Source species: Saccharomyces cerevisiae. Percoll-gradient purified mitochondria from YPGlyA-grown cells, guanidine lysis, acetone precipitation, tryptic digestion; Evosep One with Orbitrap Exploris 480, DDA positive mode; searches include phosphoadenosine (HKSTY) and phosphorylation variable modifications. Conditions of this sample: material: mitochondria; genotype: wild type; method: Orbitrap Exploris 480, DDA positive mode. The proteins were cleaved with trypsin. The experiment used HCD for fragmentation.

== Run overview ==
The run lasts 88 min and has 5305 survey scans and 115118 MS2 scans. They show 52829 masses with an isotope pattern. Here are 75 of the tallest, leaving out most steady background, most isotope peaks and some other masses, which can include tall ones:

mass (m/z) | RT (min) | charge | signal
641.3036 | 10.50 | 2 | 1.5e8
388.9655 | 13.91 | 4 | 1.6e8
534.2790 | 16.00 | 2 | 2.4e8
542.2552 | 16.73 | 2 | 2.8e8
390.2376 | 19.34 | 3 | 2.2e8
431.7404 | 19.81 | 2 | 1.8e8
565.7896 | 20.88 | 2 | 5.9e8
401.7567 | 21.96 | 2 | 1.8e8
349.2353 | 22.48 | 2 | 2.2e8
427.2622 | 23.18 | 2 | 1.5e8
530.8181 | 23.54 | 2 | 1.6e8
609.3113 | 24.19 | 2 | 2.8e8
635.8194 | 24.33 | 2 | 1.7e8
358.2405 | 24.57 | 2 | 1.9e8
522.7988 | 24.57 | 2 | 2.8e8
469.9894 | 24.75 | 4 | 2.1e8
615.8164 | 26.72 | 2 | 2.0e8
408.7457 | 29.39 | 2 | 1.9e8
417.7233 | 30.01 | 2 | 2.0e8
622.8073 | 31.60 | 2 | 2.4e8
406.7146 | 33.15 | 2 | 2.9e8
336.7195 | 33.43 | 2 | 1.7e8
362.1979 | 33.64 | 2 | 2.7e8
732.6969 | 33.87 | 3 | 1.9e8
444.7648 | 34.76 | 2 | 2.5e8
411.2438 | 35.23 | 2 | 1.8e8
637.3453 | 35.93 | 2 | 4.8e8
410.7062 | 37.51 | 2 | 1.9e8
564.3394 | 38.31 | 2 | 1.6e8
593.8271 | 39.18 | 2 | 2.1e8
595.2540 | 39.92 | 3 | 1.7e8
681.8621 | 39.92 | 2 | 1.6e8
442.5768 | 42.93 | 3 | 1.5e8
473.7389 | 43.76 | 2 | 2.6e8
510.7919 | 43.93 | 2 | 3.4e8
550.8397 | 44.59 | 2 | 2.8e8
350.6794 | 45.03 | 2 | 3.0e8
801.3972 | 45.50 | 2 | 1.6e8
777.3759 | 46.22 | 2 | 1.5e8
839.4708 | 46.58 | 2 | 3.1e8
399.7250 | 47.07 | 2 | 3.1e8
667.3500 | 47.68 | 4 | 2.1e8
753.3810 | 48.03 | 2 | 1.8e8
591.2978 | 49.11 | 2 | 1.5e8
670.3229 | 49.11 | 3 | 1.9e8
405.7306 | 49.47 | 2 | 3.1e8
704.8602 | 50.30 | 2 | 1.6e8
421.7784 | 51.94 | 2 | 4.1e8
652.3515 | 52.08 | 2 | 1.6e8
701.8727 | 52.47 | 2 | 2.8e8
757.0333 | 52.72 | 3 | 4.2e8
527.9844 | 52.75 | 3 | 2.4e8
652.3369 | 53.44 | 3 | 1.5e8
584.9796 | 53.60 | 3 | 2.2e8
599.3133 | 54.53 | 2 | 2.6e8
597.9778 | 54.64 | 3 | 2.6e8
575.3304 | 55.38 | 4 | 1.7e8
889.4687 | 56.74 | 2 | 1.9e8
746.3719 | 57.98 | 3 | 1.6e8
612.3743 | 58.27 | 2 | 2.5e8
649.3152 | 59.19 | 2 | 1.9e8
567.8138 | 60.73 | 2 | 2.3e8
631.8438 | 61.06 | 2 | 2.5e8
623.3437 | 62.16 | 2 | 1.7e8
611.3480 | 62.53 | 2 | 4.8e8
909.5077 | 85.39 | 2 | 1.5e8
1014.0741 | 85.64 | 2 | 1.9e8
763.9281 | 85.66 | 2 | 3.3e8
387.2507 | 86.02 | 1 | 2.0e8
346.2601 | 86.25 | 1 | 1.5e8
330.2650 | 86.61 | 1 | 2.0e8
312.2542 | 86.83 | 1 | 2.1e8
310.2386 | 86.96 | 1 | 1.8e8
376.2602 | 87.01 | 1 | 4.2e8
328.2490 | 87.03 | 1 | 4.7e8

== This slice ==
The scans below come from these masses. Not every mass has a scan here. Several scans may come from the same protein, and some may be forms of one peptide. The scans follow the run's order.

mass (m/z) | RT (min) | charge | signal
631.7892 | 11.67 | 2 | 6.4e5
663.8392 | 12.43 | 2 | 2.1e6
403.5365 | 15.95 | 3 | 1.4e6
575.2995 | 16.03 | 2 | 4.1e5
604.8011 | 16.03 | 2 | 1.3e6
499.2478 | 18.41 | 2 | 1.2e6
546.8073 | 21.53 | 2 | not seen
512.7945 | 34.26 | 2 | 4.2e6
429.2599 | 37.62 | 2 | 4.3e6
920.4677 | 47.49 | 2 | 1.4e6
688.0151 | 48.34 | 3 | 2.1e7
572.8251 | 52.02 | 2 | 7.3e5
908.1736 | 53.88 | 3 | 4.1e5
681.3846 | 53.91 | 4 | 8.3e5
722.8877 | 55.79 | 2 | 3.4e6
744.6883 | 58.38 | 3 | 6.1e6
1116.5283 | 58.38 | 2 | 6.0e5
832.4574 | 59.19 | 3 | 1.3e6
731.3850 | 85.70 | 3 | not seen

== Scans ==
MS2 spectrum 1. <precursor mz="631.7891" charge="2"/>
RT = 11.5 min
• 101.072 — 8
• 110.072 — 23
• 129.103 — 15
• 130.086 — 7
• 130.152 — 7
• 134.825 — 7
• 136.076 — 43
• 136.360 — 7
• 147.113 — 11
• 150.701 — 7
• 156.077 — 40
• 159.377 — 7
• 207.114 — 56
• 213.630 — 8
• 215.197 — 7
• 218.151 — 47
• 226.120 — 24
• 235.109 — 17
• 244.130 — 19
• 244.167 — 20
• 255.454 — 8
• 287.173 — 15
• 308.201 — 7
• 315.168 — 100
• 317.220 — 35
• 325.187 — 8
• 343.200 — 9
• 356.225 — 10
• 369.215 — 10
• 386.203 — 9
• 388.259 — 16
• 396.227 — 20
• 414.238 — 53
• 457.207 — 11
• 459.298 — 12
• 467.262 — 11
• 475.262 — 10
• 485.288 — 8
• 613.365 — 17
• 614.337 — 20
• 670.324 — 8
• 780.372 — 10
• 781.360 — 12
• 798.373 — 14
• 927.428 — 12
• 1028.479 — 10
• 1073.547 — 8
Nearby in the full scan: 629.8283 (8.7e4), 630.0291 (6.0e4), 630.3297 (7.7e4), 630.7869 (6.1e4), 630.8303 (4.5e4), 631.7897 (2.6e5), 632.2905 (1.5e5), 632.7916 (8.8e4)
Peptide call: AYTEQNVETAH
Reliability: 0.99
Competing matches: none in contention
Peak labels: 207.114 [a2], 136.076 [Imm-Y], 156.077 [y1], 110.072 [Imm-H], 235.109 [b2], 798.373 [y7], 927.428 [y8], 781.360 [y7-17], 457.207 [y4], 780.372 [y7-18], 1028.479 [y9], 670.324 [y6], 101.072 [Imm-Q]

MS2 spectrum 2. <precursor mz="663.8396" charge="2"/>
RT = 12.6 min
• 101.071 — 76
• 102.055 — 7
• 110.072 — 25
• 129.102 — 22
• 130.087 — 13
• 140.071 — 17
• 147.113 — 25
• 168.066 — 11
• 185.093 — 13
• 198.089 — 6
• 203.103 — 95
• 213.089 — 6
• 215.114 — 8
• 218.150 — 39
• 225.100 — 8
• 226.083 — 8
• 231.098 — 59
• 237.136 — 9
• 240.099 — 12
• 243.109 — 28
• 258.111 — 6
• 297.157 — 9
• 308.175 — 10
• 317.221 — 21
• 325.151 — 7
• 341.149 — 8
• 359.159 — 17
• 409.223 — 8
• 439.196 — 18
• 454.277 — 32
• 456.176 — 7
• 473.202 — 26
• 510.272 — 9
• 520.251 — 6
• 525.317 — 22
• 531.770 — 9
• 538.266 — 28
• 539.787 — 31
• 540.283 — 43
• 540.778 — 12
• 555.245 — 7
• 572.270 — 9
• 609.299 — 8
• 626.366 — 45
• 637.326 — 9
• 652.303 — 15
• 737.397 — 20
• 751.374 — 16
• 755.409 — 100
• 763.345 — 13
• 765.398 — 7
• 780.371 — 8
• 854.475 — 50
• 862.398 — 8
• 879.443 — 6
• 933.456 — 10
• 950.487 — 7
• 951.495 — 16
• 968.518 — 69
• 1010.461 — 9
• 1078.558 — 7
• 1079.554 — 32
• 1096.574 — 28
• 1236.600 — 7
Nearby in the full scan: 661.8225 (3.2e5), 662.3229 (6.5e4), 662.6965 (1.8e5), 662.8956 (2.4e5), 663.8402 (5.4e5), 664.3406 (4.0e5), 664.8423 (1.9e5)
Peptide call: TEQNVETAHVAK
Reliability: 0.99
Competing matches: none in contention
Peak labels: 755.409 [y7], 203.103 [a2], 101.071 [Imm-Q], 968.518 [y9], 231.098 [b2], 854.475 [y8], 626.366 [y6], 540.283 [y10-17(2+)], 218.150 [y2], 1079.554 [y10-17], 454.277 [y4], 539.787 [y10-18(2+)], 243.109 [internal QN], 1096.574 [y10], 473.202 [b4], 110.072 [Imm-H], 147.113 [y1], 129.102 [y1-18], 525.317 [y5], 317.221 [y3], 737.397 [y7-18], 439.196 [internal ETAH], 359.159 [b3], 951.495 [y9-17], 130.087 [y1-17], 240.099 [internal EQ-18], 308.175 [internal AHV], 237.136 [internal HV], 572.270 [b5], 1010.461 [b9], 409.223 [internal TAHV], 215.114 [internal QN-28], 341.149 [b3-18], 102.055 [Imm-E], 456.176 [b4-17], 1078.558 [y10-18], 555.245 [b5-17], 213.089 [b2-18], 258.111 [internal EQ]

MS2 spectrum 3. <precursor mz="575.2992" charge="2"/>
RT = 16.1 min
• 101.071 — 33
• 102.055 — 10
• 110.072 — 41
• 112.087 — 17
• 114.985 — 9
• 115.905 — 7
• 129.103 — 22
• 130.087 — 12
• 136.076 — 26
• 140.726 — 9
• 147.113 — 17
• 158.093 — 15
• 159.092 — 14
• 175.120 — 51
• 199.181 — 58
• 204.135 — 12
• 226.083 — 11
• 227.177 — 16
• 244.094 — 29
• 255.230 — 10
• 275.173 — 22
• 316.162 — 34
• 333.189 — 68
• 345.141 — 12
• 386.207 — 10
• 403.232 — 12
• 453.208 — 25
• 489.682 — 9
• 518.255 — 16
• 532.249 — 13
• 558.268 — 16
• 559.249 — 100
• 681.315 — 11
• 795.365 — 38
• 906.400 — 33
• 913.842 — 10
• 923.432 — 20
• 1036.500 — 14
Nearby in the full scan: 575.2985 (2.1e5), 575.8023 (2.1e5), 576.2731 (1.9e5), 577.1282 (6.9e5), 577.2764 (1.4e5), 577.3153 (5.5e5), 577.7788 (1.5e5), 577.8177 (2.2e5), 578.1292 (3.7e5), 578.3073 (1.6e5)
Peptide call: ILQNYDQAGK
Reliability: 0.99
Competing matches: none in contention
Peak labels: 199.181 [a2], 795.365 [y7], 101.071 [Imm-Q], 906.400 [y8-17], 136.076 [Imm-Y], 453.208 [y8-18(2+)], 275.173 [y3], 129.103 [y1-18], 923.432 [y8], 147.113 [y1], 518.255 [y5], 227.177 [b2], 1036.500 [y9], 204.135 [y2], 403.232 [y4], 130.087 [y1-17], 681.315 [y6], 386.207 [y4-17]

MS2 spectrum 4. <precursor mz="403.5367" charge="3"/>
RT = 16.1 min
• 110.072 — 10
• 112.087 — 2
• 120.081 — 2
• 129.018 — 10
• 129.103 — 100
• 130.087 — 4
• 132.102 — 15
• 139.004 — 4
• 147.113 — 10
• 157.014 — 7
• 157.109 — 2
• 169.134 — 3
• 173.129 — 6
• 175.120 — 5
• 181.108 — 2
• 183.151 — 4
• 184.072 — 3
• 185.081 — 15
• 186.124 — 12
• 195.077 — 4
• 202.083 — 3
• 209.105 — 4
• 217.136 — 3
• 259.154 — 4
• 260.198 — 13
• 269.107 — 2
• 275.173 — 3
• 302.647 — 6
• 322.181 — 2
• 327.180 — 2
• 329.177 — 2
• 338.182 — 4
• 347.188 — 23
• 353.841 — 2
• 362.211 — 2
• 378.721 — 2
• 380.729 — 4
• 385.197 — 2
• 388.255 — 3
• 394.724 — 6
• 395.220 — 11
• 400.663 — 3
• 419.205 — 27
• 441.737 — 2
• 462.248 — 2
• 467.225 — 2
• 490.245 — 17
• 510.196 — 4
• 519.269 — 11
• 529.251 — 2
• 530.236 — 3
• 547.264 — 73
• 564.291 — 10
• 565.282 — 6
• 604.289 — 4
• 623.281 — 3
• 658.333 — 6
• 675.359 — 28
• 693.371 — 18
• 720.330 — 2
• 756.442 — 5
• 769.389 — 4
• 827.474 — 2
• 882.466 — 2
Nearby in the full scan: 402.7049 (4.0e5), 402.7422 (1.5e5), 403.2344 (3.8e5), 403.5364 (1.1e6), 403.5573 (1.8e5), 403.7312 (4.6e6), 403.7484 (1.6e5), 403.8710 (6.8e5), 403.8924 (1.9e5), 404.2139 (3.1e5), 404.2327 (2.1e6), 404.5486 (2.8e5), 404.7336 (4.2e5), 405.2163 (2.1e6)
Peptide call: NDPLGAHEDIK
Reliability: 0.90
Competing matches: none in contention
Peak labels: 129.103 [y1-18], 260.198 [y2], 147.113 [y1], 110.072 [Imm-H], 130.087 [y1-17], 769.389 [y7], 202.083 [a2], 441.737 [y8(2+)], 385.197 [y7(2+)], 882.466 [y8], 327.180 [y9(3+)]
Likely interfering peptide: RFDAGKI (2+), giving 132.102 [y1], 388.255 [y4], 419.205 [b3], 490.245 [b4], 547.264 [b5], 675.359 [b6]

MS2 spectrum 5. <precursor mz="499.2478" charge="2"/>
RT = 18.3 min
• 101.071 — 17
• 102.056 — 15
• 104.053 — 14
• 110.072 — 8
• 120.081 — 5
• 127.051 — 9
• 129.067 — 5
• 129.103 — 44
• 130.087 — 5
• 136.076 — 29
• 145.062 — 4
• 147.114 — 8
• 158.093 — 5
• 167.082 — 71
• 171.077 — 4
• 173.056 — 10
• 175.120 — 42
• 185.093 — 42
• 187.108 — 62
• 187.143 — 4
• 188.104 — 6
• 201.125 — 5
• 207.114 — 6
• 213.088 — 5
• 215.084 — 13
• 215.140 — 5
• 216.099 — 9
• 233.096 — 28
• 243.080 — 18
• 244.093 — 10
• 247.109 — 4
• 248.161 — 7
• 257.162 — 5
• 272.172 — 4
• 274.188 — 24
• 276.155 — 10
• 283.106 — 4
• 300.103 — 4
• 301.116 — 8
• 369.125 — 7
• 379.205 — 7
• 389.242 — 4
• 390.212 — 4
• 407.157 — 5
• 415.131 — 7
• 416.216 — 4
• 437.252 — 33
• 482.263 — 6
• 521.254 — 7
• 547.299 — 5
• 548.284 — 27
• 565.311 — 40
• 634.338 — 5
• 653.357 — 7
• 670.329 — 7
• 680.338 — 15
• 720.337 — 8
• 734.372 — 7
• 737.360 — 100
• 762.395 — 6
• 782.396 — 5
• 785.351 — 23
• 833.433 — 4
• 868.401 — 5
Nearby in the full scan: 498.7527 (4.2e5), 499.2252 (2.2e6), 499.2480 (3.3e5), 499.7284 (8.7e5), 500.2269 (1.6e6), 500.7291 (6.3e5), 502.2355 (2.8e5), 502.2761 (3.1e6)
Peptide call: NTEYTLKE
Reliability: 0.90
Competing matches: none in contention
Peak labels: 136.076 [Imm-Y], 102.056 [Imm-E], 276.155 [y2], 216.099 [b2], 653.357 [y5], 188.104 [a2], 782.396 [y6], 389.242 [y3]
Likely interfering peptide: EMGDQYVR (2+), giving 175.120 [y1], 274.188 [y2], 437.252 [y3], 565.311 [y4], 680.338 [y5], 737.360 [y6], 868.401 [y7]

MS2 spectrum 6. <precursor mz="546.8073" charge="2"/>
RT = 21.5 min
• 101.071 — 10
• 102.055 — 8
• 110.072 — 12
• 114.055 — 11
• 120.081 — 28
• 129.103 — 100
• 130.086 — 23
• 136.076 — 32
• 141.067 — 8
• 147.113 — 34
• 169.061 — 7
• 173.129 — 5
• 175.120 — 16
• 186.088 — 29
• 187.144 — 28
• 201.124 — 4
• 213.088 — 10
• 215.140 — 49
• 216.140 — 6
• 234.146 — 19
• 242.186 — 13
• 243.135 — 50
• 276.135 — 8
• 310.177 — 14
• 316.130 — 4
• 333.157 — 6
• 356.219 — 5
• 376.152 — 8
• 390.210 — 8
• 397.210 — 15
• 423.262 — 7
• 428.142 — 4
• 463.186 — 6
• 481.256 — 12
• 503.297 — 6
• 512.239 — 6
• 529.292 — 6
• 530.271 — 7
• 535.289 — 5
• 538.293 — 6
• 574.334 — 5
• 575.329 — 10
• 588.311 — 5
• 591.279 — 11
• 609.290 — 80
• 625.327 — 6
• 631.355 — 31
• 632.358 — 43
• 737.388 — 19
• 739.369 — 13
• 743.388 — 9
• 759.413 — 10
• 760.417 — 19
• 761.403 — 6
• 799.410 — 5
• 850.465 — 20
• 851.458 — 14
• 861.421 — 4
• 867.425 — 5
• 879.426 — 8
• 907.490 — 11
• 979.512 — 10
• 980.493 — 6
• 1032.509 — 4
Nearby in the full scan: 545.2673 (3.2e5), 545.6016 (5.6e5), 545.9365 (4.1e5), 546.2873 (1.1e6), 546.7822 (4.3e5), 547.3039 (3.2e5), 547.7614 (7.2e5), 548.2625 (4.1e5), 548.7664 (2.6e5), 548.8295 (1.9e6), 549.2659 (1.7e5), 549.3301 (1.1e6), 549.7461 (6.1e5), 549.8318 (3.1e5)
Peptide call: LELKPDYSK
Reliability: 0.90
Competing matches: none in contention
Peak labels: 129.103 [y1-18], 609.290 [y5], 243.135 [b2], 215.140 [a2], 147.113 [y1], 136.076 [Imm-Y], 130.086 [y1-17], 850.465 [y7], 737.388 [y6], 234.146 [y2], 397.210 [y3], 481.256 [y8-18(2+)], 591.279 [y5-18], 979.512 [y8], 102.055 [Imm-E], 376.152 [internal PDY], 538.293 [p-17(2+)], 512.239 [y4], 463.186 [internal PDYS], 356.219 [b3]

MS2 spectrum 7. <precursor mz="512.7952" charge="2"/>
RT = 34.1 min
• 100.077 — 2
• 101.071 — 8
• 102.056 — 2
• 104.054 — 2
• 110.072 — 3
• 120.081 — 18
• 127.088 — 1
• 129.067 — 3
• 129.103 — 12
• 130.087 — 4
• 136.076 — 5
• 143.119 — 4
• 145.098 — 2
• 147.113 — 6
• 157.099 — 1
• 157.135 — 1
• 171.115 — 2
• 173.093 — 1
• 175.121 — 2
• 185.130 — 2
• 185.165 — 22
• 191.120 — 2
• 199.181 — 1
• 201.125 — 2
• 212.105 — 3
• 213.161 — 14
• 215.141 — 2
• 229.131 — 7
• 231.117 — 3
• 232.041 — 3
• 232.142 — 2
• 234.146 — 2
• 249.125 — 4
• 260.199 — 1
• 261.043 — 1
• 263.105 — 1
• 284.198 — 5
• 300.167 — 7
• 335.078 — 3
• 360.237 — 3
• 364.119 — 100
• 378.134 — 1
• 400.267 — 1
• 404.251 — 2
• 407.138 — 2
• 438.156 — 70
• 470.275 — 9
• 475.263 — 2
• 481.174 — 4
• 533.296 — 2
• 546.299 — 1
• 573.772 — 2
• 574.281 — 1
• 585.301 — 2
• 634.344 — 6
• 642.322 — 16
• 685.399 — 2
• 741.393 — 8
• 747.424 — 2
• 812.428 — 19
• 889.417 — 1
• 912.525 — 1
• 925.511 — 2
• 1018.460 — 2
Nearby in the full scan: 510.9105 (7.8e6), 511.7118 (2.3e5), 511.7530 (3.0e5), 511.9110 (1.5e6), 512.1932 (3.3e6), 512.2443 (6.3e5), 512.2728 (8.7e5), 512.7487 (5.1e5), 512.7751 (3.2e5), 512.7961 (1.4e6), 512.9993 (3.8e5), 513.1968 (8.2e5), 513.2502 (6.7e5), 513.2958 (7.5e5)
Peptide call: unidentified

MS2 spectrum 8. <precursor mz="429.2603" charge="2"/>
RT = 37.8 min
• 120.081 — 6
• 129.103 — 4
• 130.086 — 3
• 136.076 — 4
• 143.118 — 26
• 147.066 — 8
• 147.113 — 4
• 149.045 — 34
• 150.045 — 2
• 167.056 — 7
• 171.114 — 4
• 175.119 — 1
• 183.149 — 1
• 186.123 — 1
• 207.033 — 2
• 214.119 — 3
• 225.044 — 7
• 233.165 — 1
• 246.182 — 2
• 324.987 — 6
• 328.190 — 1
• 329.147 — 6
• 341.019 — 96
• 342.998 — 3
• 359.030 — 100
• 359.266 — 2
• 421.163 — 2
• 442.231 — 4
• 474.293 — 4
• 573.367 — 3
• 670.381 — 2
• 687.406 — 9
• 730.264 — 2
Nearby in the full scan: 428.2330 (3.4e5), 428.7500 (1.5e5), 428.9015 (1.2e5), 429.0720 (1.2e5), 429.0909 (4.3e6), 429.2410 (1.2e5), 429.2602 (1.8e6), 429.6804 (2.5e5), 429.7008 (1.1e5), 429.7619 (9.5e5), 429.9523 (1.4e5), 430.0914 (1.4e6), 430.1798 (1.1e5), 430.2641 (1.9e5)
Peptide call: GLNVDLVK
Reliability: 0.99
Competing matches: none in contention
Peak labels: 143.118 [a2], 687.406 [y6], 147.113 [y1], 171.114 [b2], 129.103 [y1-18], 474.293 [y4], 130.086 [y1-17], 573.367 [y5], 670.381 [y6-17], 246.182 [y2], 359.266 [y3]

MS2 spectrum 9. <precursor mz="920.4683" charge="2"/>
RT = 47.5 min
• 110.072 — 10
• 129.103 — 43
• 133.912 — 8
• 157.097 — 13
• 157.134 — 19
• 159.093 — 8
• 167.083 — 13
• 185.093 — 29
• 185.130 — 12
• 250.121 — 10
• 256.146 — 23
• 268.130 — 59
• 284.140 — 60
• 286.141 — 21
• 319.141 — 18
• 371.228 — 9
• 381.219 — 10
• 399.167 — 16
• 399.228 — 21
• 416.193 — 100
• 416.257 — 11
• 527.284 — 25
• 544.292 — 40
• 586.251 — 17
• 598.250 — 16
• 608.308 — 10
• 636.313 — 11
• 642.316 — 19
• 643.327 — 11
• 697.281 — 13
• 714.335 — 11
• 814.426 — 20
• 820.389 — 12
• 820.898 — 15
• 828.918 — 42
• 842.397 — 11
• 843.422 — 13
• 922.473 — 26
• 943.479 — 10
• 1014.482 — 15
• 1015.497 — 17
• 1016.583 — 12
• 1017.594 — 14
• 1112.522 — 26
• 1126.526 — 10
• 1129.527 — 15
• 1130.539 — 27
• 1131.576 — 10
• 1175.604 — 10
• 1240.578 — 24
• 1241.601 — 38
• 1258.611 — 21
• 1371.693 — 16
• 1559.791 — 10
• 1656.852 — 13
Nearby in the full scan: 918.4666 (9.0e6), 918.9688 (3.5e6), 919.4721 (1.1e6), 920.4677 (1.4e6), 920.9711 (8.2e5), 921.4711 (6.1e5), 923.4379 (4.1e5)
Peptide call: LAPSTLQDAEGNVKPWN
Reliability: 0.99
Competing matches: none in contention
Peak labels: 416.193 [y3], 268.130 [internal PST-18], 544.292 [y4], 1112.522 [y10-17], 527.284 [internal PSTLQ], 1240.578 [y11-17], 286.141 [internal PST], 399.228 [internal PSTL], 814.426 [y7], 157.134 [a2], 642.316 [internal PSTLQD], 319.141 [y2], 399.167 [y3-17], 1014.482 [y9], 1129.527 [y10], 185.130 [b2], 943.479 [y8], 159.093 [Imm-W]

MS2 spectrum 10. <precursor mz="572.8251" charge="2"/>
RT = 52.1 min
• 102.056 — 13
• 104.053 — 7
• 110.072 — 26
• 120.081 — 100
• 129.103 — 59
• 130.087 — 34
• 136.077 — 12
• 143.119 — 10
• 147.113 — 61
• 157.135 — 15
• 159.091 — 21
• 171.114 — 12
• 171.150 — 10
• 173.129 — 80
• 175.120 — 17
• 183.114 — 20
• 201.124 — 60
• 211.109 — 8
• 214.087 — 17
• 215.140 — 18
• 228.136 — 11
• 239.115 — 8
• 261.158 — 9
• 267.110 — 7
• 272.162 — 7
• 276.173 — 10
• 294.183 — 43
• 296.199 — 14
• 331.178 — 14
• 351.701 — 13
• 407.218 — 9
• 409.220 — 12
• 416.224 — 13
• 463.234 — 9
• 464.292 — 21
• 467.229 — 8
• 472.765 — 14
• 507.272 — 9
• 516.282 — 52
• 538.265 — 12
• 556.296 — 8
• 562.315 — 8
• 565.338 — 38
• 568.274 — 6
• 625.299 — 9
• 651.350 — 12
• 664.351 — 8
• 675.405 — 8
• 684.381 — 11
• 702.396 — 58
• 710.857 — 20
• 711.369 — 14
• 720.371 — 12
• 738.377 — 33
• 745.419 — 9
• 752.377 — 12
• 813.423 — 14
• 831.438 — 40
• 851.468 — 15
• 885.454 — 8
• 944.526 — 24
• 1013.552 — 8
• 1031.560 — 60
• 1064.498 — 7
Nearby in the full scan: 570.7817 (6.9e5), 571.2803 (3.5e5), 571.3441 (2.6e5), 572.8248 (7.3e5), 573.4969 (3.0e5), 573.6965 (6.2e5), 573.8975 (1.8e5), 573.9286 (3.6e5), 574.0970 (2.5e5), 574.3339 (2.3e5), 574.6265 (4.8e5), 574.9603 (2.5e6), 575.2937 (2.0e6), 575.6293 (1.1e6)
Peptide call: ISLEHTGIFK
Reliability: 0.99
Competing matches: none in contention
Peak labels: 120.081 [Imm-F], 173.129 [a2], 147.113 [y1], 1031.560 [y9], 201.124 [b2], 129.103 [y1-18], 702.396 [y6], 516.282 [y9(2+)], 294.183 [y2], 831.438 [y7], 565.338 [y5], 130.087 [y1-17], 738.377 [b7], 110.072 [Imm-H], 944.526 [y8], 464.292 [y4], 183.114 [b2-18], 851.468 [b8], 472.765 [y8(2+)], 296.199 [b3-18], 813.423 [y7-18], 416.224 [y7(2+)], 102.056 [Imm-E], 351.701 [y6(2+)], 720.371 [b7-18], 171.114 [internal GI], 409.220 [internal HTGI], 684.381 [y6-18], 276.173 [y2-18], 143.119 [internal GI-28], 407.218 [y7-18(2+)], 507.272 [y9-18(2+)], 239.115 [internal HT], 1013.552 [y9-18], 467.229 [internal SLEH], 267.110 [internal EH], 272.162 [internal TGI]

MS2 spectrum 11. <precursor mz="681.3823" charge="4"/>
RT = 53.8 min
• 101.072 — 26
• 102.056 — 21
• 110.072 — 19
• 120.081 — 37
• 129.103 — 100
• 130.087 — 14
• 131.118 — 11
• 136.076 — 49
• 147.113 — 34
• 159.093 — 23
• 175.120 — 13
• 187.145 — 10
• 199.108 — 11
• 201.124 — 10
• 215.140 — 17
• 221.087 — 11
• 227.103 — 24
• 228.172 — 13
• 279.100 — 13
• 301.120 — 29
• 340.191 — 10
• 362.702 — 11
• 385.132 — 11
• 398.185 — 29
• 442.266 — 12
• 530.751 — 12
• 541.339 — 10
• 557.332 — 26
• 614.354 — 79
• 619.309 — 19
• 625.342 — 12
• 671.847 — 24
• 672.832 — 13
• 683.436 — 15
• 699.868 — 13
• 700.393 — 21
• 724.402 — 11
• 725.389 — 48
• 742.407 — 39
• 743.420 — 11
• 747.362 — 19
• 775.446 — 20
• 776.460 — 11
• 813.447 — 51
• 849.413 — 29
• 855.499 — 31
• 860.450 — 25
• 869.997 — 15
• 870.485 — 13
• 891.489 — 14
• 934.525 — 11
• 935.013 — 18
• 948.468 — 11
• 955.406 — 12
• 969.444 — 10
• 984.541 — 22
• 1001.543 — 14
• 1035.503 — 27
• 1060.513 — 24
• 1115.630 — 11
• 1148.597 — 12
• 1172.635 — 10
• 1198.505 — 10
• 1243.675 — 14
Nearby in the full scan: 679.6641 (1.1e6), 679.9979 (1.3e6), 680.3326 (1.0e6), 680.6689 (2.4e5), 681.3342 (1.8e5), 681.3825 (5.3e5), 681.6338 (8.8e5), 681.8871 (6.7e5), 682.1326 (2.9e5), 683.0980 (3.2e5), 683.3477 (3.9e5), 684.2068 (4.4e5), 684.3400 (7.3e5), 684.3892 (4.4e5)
Peptide call: VKPWNPPQKPNLPELELQGPEALK
Reliability: 0.90
Competing matches: none in contention
Peak labels: 129.103 [y1-18], 614.354 [y6], 813.447 [b14(2+)], 725.389 [y7-17], 742.407 [y7], 147.113 [y1], 855.499 [y8], 398.185 [internal PWN], 557.332 [y5], 101.072 [Imm-Q], 159.093 [Imm-W], 984.541 [y9], 700.393 [b12(2+)], 102.056 [Imm-E], 869.997 [b15(2+)], 130.087 [y1-17], 228.172 [b2], 625.342 [b5], 442.266 [y4-18], 362.702 [y7-18(2+)], 724.402 [y7-18], 934.525 [b16(2+)], 340.191 [internal LPE]

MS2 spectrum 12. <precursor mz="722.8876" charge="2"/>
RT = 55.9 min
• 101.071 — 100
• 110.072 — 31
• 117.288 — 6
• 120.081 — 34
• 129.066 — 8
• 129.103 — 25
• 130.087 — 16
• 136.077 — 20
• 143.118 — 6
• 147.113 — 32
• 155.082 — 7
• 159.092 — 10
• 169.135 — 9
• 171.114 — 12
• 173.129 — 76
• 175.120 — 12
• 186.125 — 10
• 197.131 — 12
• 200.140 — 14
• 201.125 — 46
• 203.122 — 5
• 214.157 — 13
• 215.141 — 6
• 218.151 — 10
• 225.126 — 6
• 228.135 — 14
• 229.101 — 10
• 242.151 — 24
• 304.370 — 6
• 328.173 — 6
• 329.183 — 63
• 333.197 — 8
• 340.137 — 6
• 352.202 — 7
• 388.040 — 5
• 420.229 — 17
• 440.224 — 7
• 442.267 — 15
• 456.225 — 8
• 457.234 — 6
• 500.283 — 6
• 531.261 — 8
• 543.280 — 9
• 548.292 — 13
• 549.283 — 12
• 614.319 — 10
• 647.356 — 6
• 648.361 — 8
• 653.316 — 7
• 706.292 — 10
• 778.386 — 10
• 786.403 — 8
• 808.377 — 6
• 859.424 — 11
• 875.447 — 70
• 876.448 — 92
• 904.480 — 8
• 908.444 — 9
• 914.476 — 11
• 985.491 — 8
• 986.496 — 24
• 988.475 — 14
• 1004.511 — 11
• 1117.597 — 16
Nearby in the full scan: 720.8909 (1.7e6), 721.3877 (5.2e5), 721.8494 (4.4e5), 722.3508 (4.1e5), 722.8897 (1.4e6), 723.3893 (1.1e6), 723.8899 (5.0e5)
Peptide call: SLQLQPMVQSWK
Reliability: 0.99
Competing matches: none in contention
Peak labels: 101.071 [Imm-Q], 173.129 [a2], 875.447 [y7], 329.183 [b3], 201.125 [b2], 147.113 [y1], 129.103 [y1-18], 986.496 [y8-17], 420.229 [y3], 130.087 [y1-17], 442.267 [b4], 548.292 [y4], 159.092 [Imm-W], 778.386 [y6], 614.319 [y10-17(2+)], 333.197 [y2], 985.491 [y8-18], 531.261 [y4-17], 647.356 [y5], 328.173 [internal PMV]

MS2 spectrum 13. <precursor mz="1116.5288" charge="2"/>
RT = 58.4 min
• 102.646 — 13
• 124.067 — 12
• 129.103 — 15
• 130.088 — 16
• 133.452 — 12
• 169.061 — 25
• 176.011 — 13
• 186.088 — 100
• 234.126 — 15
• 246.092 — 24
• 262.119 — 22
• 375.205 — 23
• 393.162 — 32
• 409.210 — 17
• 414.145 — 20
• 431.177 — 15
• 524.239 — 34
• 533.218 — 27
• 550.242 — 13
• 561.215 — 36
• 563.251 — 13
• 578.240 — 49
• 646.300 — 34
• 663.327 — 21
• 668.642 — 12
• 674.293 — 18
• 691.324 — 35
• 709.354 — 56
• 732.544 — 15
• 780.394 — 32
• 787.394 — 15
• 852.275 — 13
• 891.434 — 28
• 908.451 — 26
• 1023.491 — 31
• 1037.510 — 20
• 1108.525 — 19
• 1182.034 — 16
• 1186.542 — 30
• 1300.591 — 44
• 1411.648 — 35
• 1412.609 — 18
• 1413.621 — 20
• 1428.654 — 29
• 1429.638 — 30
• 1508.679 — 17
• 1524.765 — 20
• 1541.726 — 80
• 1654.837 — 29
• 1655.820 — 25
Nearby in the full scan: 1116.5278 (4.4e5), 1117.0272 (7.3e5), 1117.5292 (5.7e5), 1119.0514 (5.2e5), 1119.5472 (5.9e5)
Peptide call: GQMNFILQNYDQAGKDFDK
Reliability: 0.99
Competing matches: none in contention
Peak labels: 186.088 [b2], 1541.726 [y13], 709.354 [y6], 578.240 [b5], 1300.591 [y11], 561.215 [b5-17], 691.324 [b6], 524.239 [y4], 393.162 [internal MNF], 780.394 [y7], 1023.491 [y9], 1186.542 [y10], 1428.654 [y12], 1654.837 [y14], 891.434 [y8-17], 908.451 [y8], 169.061 [b2-17], 246.092 [internal MN], 375.205 [internal NFI], 262.119 [internal NF], 663.327 [a6], 414.145 [b4-17], 674.293 [b6-17], 409.210 [y3], 130.088 [y1-17], 234.126 [internal NF-28], 431.177 [b4], 129.103 [y1-18], 787.394 [b7-17]

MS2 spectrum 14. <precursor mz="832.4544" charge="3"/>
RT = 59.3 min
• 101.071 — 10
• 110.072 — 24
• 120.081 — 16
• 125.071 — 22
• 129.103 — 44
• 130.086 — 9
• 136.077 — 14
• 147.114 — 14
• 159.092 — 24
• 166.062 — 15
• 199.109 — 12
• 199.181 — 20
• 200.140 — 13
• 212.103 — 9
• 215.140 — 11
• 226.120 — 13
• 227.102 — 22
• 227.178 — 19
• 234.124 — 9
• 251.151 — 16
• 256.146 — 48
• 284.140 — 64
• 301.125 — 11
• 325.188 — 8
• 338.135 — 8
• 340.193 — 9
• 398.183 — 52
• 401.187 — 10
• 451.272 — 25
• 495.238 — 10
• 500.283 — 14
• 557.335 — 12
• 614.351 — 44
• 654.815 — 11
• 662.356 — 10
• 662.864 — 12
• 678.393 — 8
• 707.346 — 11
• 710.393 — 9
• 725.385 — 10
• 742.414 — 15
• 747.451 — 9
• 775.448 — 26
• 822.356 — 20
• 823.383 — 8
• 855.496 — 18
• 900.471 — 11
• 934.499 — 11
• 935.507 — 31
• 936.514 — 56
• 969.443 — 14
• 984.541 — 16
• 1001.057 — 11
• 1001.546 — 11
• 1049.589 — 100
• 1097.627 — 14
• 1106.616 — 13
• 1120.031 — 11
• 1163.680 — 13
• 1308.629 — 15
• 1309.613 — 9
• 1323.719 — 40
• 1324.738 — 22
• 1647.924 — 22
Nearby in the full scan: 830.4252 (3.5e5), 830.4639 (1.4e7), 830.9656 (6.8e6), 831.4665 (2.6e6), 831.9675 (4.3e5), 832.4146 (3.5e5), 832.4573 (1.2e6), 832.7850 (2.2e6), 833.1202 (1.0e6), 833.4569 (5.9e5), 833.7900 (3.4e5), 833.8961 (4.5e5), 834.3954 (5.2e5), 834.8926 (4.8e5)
Against scan 11, the neutral mass is about 227.16 Da lighter. Recurring here: that scan's y1, y5, y6, y7, y8 and y9. Shifted by that mass: scan 11's b5 to 398.183 (b3 here).
Peptide call: PWNPPQKPNLPELELQGPEALK
Reliability: 0.99
Competing matches: none in contention
Peak labels: 1049.589 [y19(2+)], 284.140 [b2], 398.183 [b3], 256.146 [a2], 614.351 [y6], 129.103 [y1-18], 1323.719 [y12], 159.092 [Imm-W], 227.102 [internal PE], 1647.924 [y15], 855.496 [y8], 984.541 [y9], 742.414 [y7], 147.114 [y1], 1097.627 [y10], 226.120 [internal PQ], 1106.616 [y20(2+)], 557.335 [y5], 199.109 [internal PE-28], 1001.057 [y18(2+)], 725.385 [y7-17], 495.238 [b4], 101.071 [Imm-Q], 662.356 [y12(2+)], 212.103 [internal NP], 130.086 [y1-17], 710.393 [y13-17(2+)], 678.393 [internal PQKPNL], 325.188 [internal PNL]

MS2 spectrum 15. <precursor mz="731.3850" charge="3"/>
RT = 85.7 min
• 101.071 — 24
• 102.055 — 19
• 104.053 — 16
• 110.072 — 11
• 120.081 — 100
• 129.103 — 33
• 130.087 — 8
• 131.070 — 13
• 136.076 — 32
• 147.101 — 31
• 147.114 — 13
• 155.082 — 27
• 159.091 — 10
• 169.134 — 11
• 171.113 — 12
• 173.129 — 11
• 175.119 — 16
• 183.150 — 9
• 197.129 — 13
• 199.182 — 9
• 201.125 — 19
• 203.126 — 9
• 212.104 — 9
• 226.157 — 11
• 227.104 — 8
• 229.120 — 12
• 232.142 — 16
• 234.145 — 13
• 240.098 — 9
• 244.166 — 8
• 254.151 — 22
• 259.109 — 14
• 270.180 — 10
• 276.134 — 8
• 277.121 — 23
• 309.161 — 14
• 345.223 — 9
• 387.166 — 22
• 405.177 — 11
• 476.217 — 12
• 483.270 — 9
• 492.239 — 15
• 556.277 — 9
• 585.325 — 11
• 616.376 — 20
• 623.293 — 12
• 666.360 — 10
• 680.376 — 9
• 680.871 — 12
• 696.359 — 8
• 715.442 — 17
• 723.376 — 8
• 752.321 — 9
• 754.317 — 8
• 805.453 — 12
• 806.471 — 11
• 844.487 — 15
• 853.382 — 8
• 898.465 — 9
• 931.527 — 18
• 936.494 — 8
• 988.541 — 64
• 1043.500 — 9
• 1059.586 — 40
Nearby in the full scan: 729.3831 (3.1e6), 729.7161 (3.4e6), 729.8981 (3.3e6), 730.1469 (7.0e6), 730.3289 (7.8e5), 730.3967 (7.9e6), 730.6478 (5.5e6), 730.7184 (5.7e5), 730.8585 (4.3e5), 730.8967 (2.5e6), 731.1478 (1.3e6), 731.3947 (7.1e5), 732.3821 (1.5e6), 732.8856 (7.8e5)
Peptide call: KFPEAPEVPNFFAEILTDK
Reliability: 0.50
Competing matches: none in contention
Peak labels: 120.081 [Imm-F], 129.103 [y1-18], 102.055 [Imm-E], 147.114 [y1], 898.465 [b8], 556.277 [b5-17], 345.223 [a3], 936.494 [y8], 130.087 [y1-17]

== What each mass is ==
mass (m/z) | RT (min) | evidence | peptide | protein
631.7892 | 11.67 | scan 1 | AYTEQNVETAH | ATP14
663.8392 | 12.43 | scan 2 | TEQNVETAHVAK | ATP14
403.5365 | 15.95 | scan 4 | NDPLGAHEDIK | TOM70
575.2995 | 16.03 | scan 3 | ILQNYDQAGK | TOM70
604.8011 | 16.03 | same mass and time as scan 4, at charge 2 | NDPLGAHEDIK | TOM70
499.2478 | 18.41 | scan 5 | NTEYTLKE | MRX9
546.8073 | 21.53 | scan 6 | LELKPDYSK | TOM70
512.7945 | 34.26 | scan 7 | unknown | -
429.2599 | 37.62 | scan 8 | GLNVDLVK | MRX9
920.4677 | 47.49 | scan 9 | LAPSTLQDAEGNVKPWN | ATP14
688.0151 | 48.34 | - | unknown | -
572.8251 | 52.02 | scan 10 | ISLEHTGIFK | TOM70
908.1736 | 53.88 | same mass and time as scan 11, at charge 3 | VKPWNPPQKPNLPELELQGPEALK | ATP14
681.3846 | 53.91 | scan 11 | VKPWNPPQKPNLPELELQGPEALK | ATP14
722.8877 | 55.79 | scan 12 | SLQLQPMVQSWK | MRX9
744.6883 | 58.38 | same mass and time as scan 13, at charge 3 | GQMNFILQNYDQAGKDFDK | TOM70
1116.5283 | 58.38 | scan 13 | GQMNFILQNYDQAGKDFDK | TOM70
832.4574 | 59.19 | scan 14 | PWNPPQKPNLPELELQGPEALK | ATP14
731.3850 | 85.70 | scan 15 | KFPEAPEVPNFFAEILTDK (only a guess) | TOM70, if the peptide is right

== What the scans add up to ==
- Scans 1, 2, 9, 11 and 14: 5 peptides of ATP synthase subunit H, mitochondrial (ATP14, Q12349). These scans cover residues 48-97 of its 124 residues.
- Scans 3, 4, 6, 10 and 13: 5 peptides of Mitochondrial import receptor subunit TOM70 (TOM70, P07213). These scans cover residues 159-167, 331-340, 344-354 and 404-422 of its 617 residues. Scan 15 may belong here too.
- Scans 5, 8 and 12: 3 peptides of MIOREX complex component 9 (MRX9, Q07349). These scans cover residues 202-213, 228-235 and 413-420 of its 420 residues.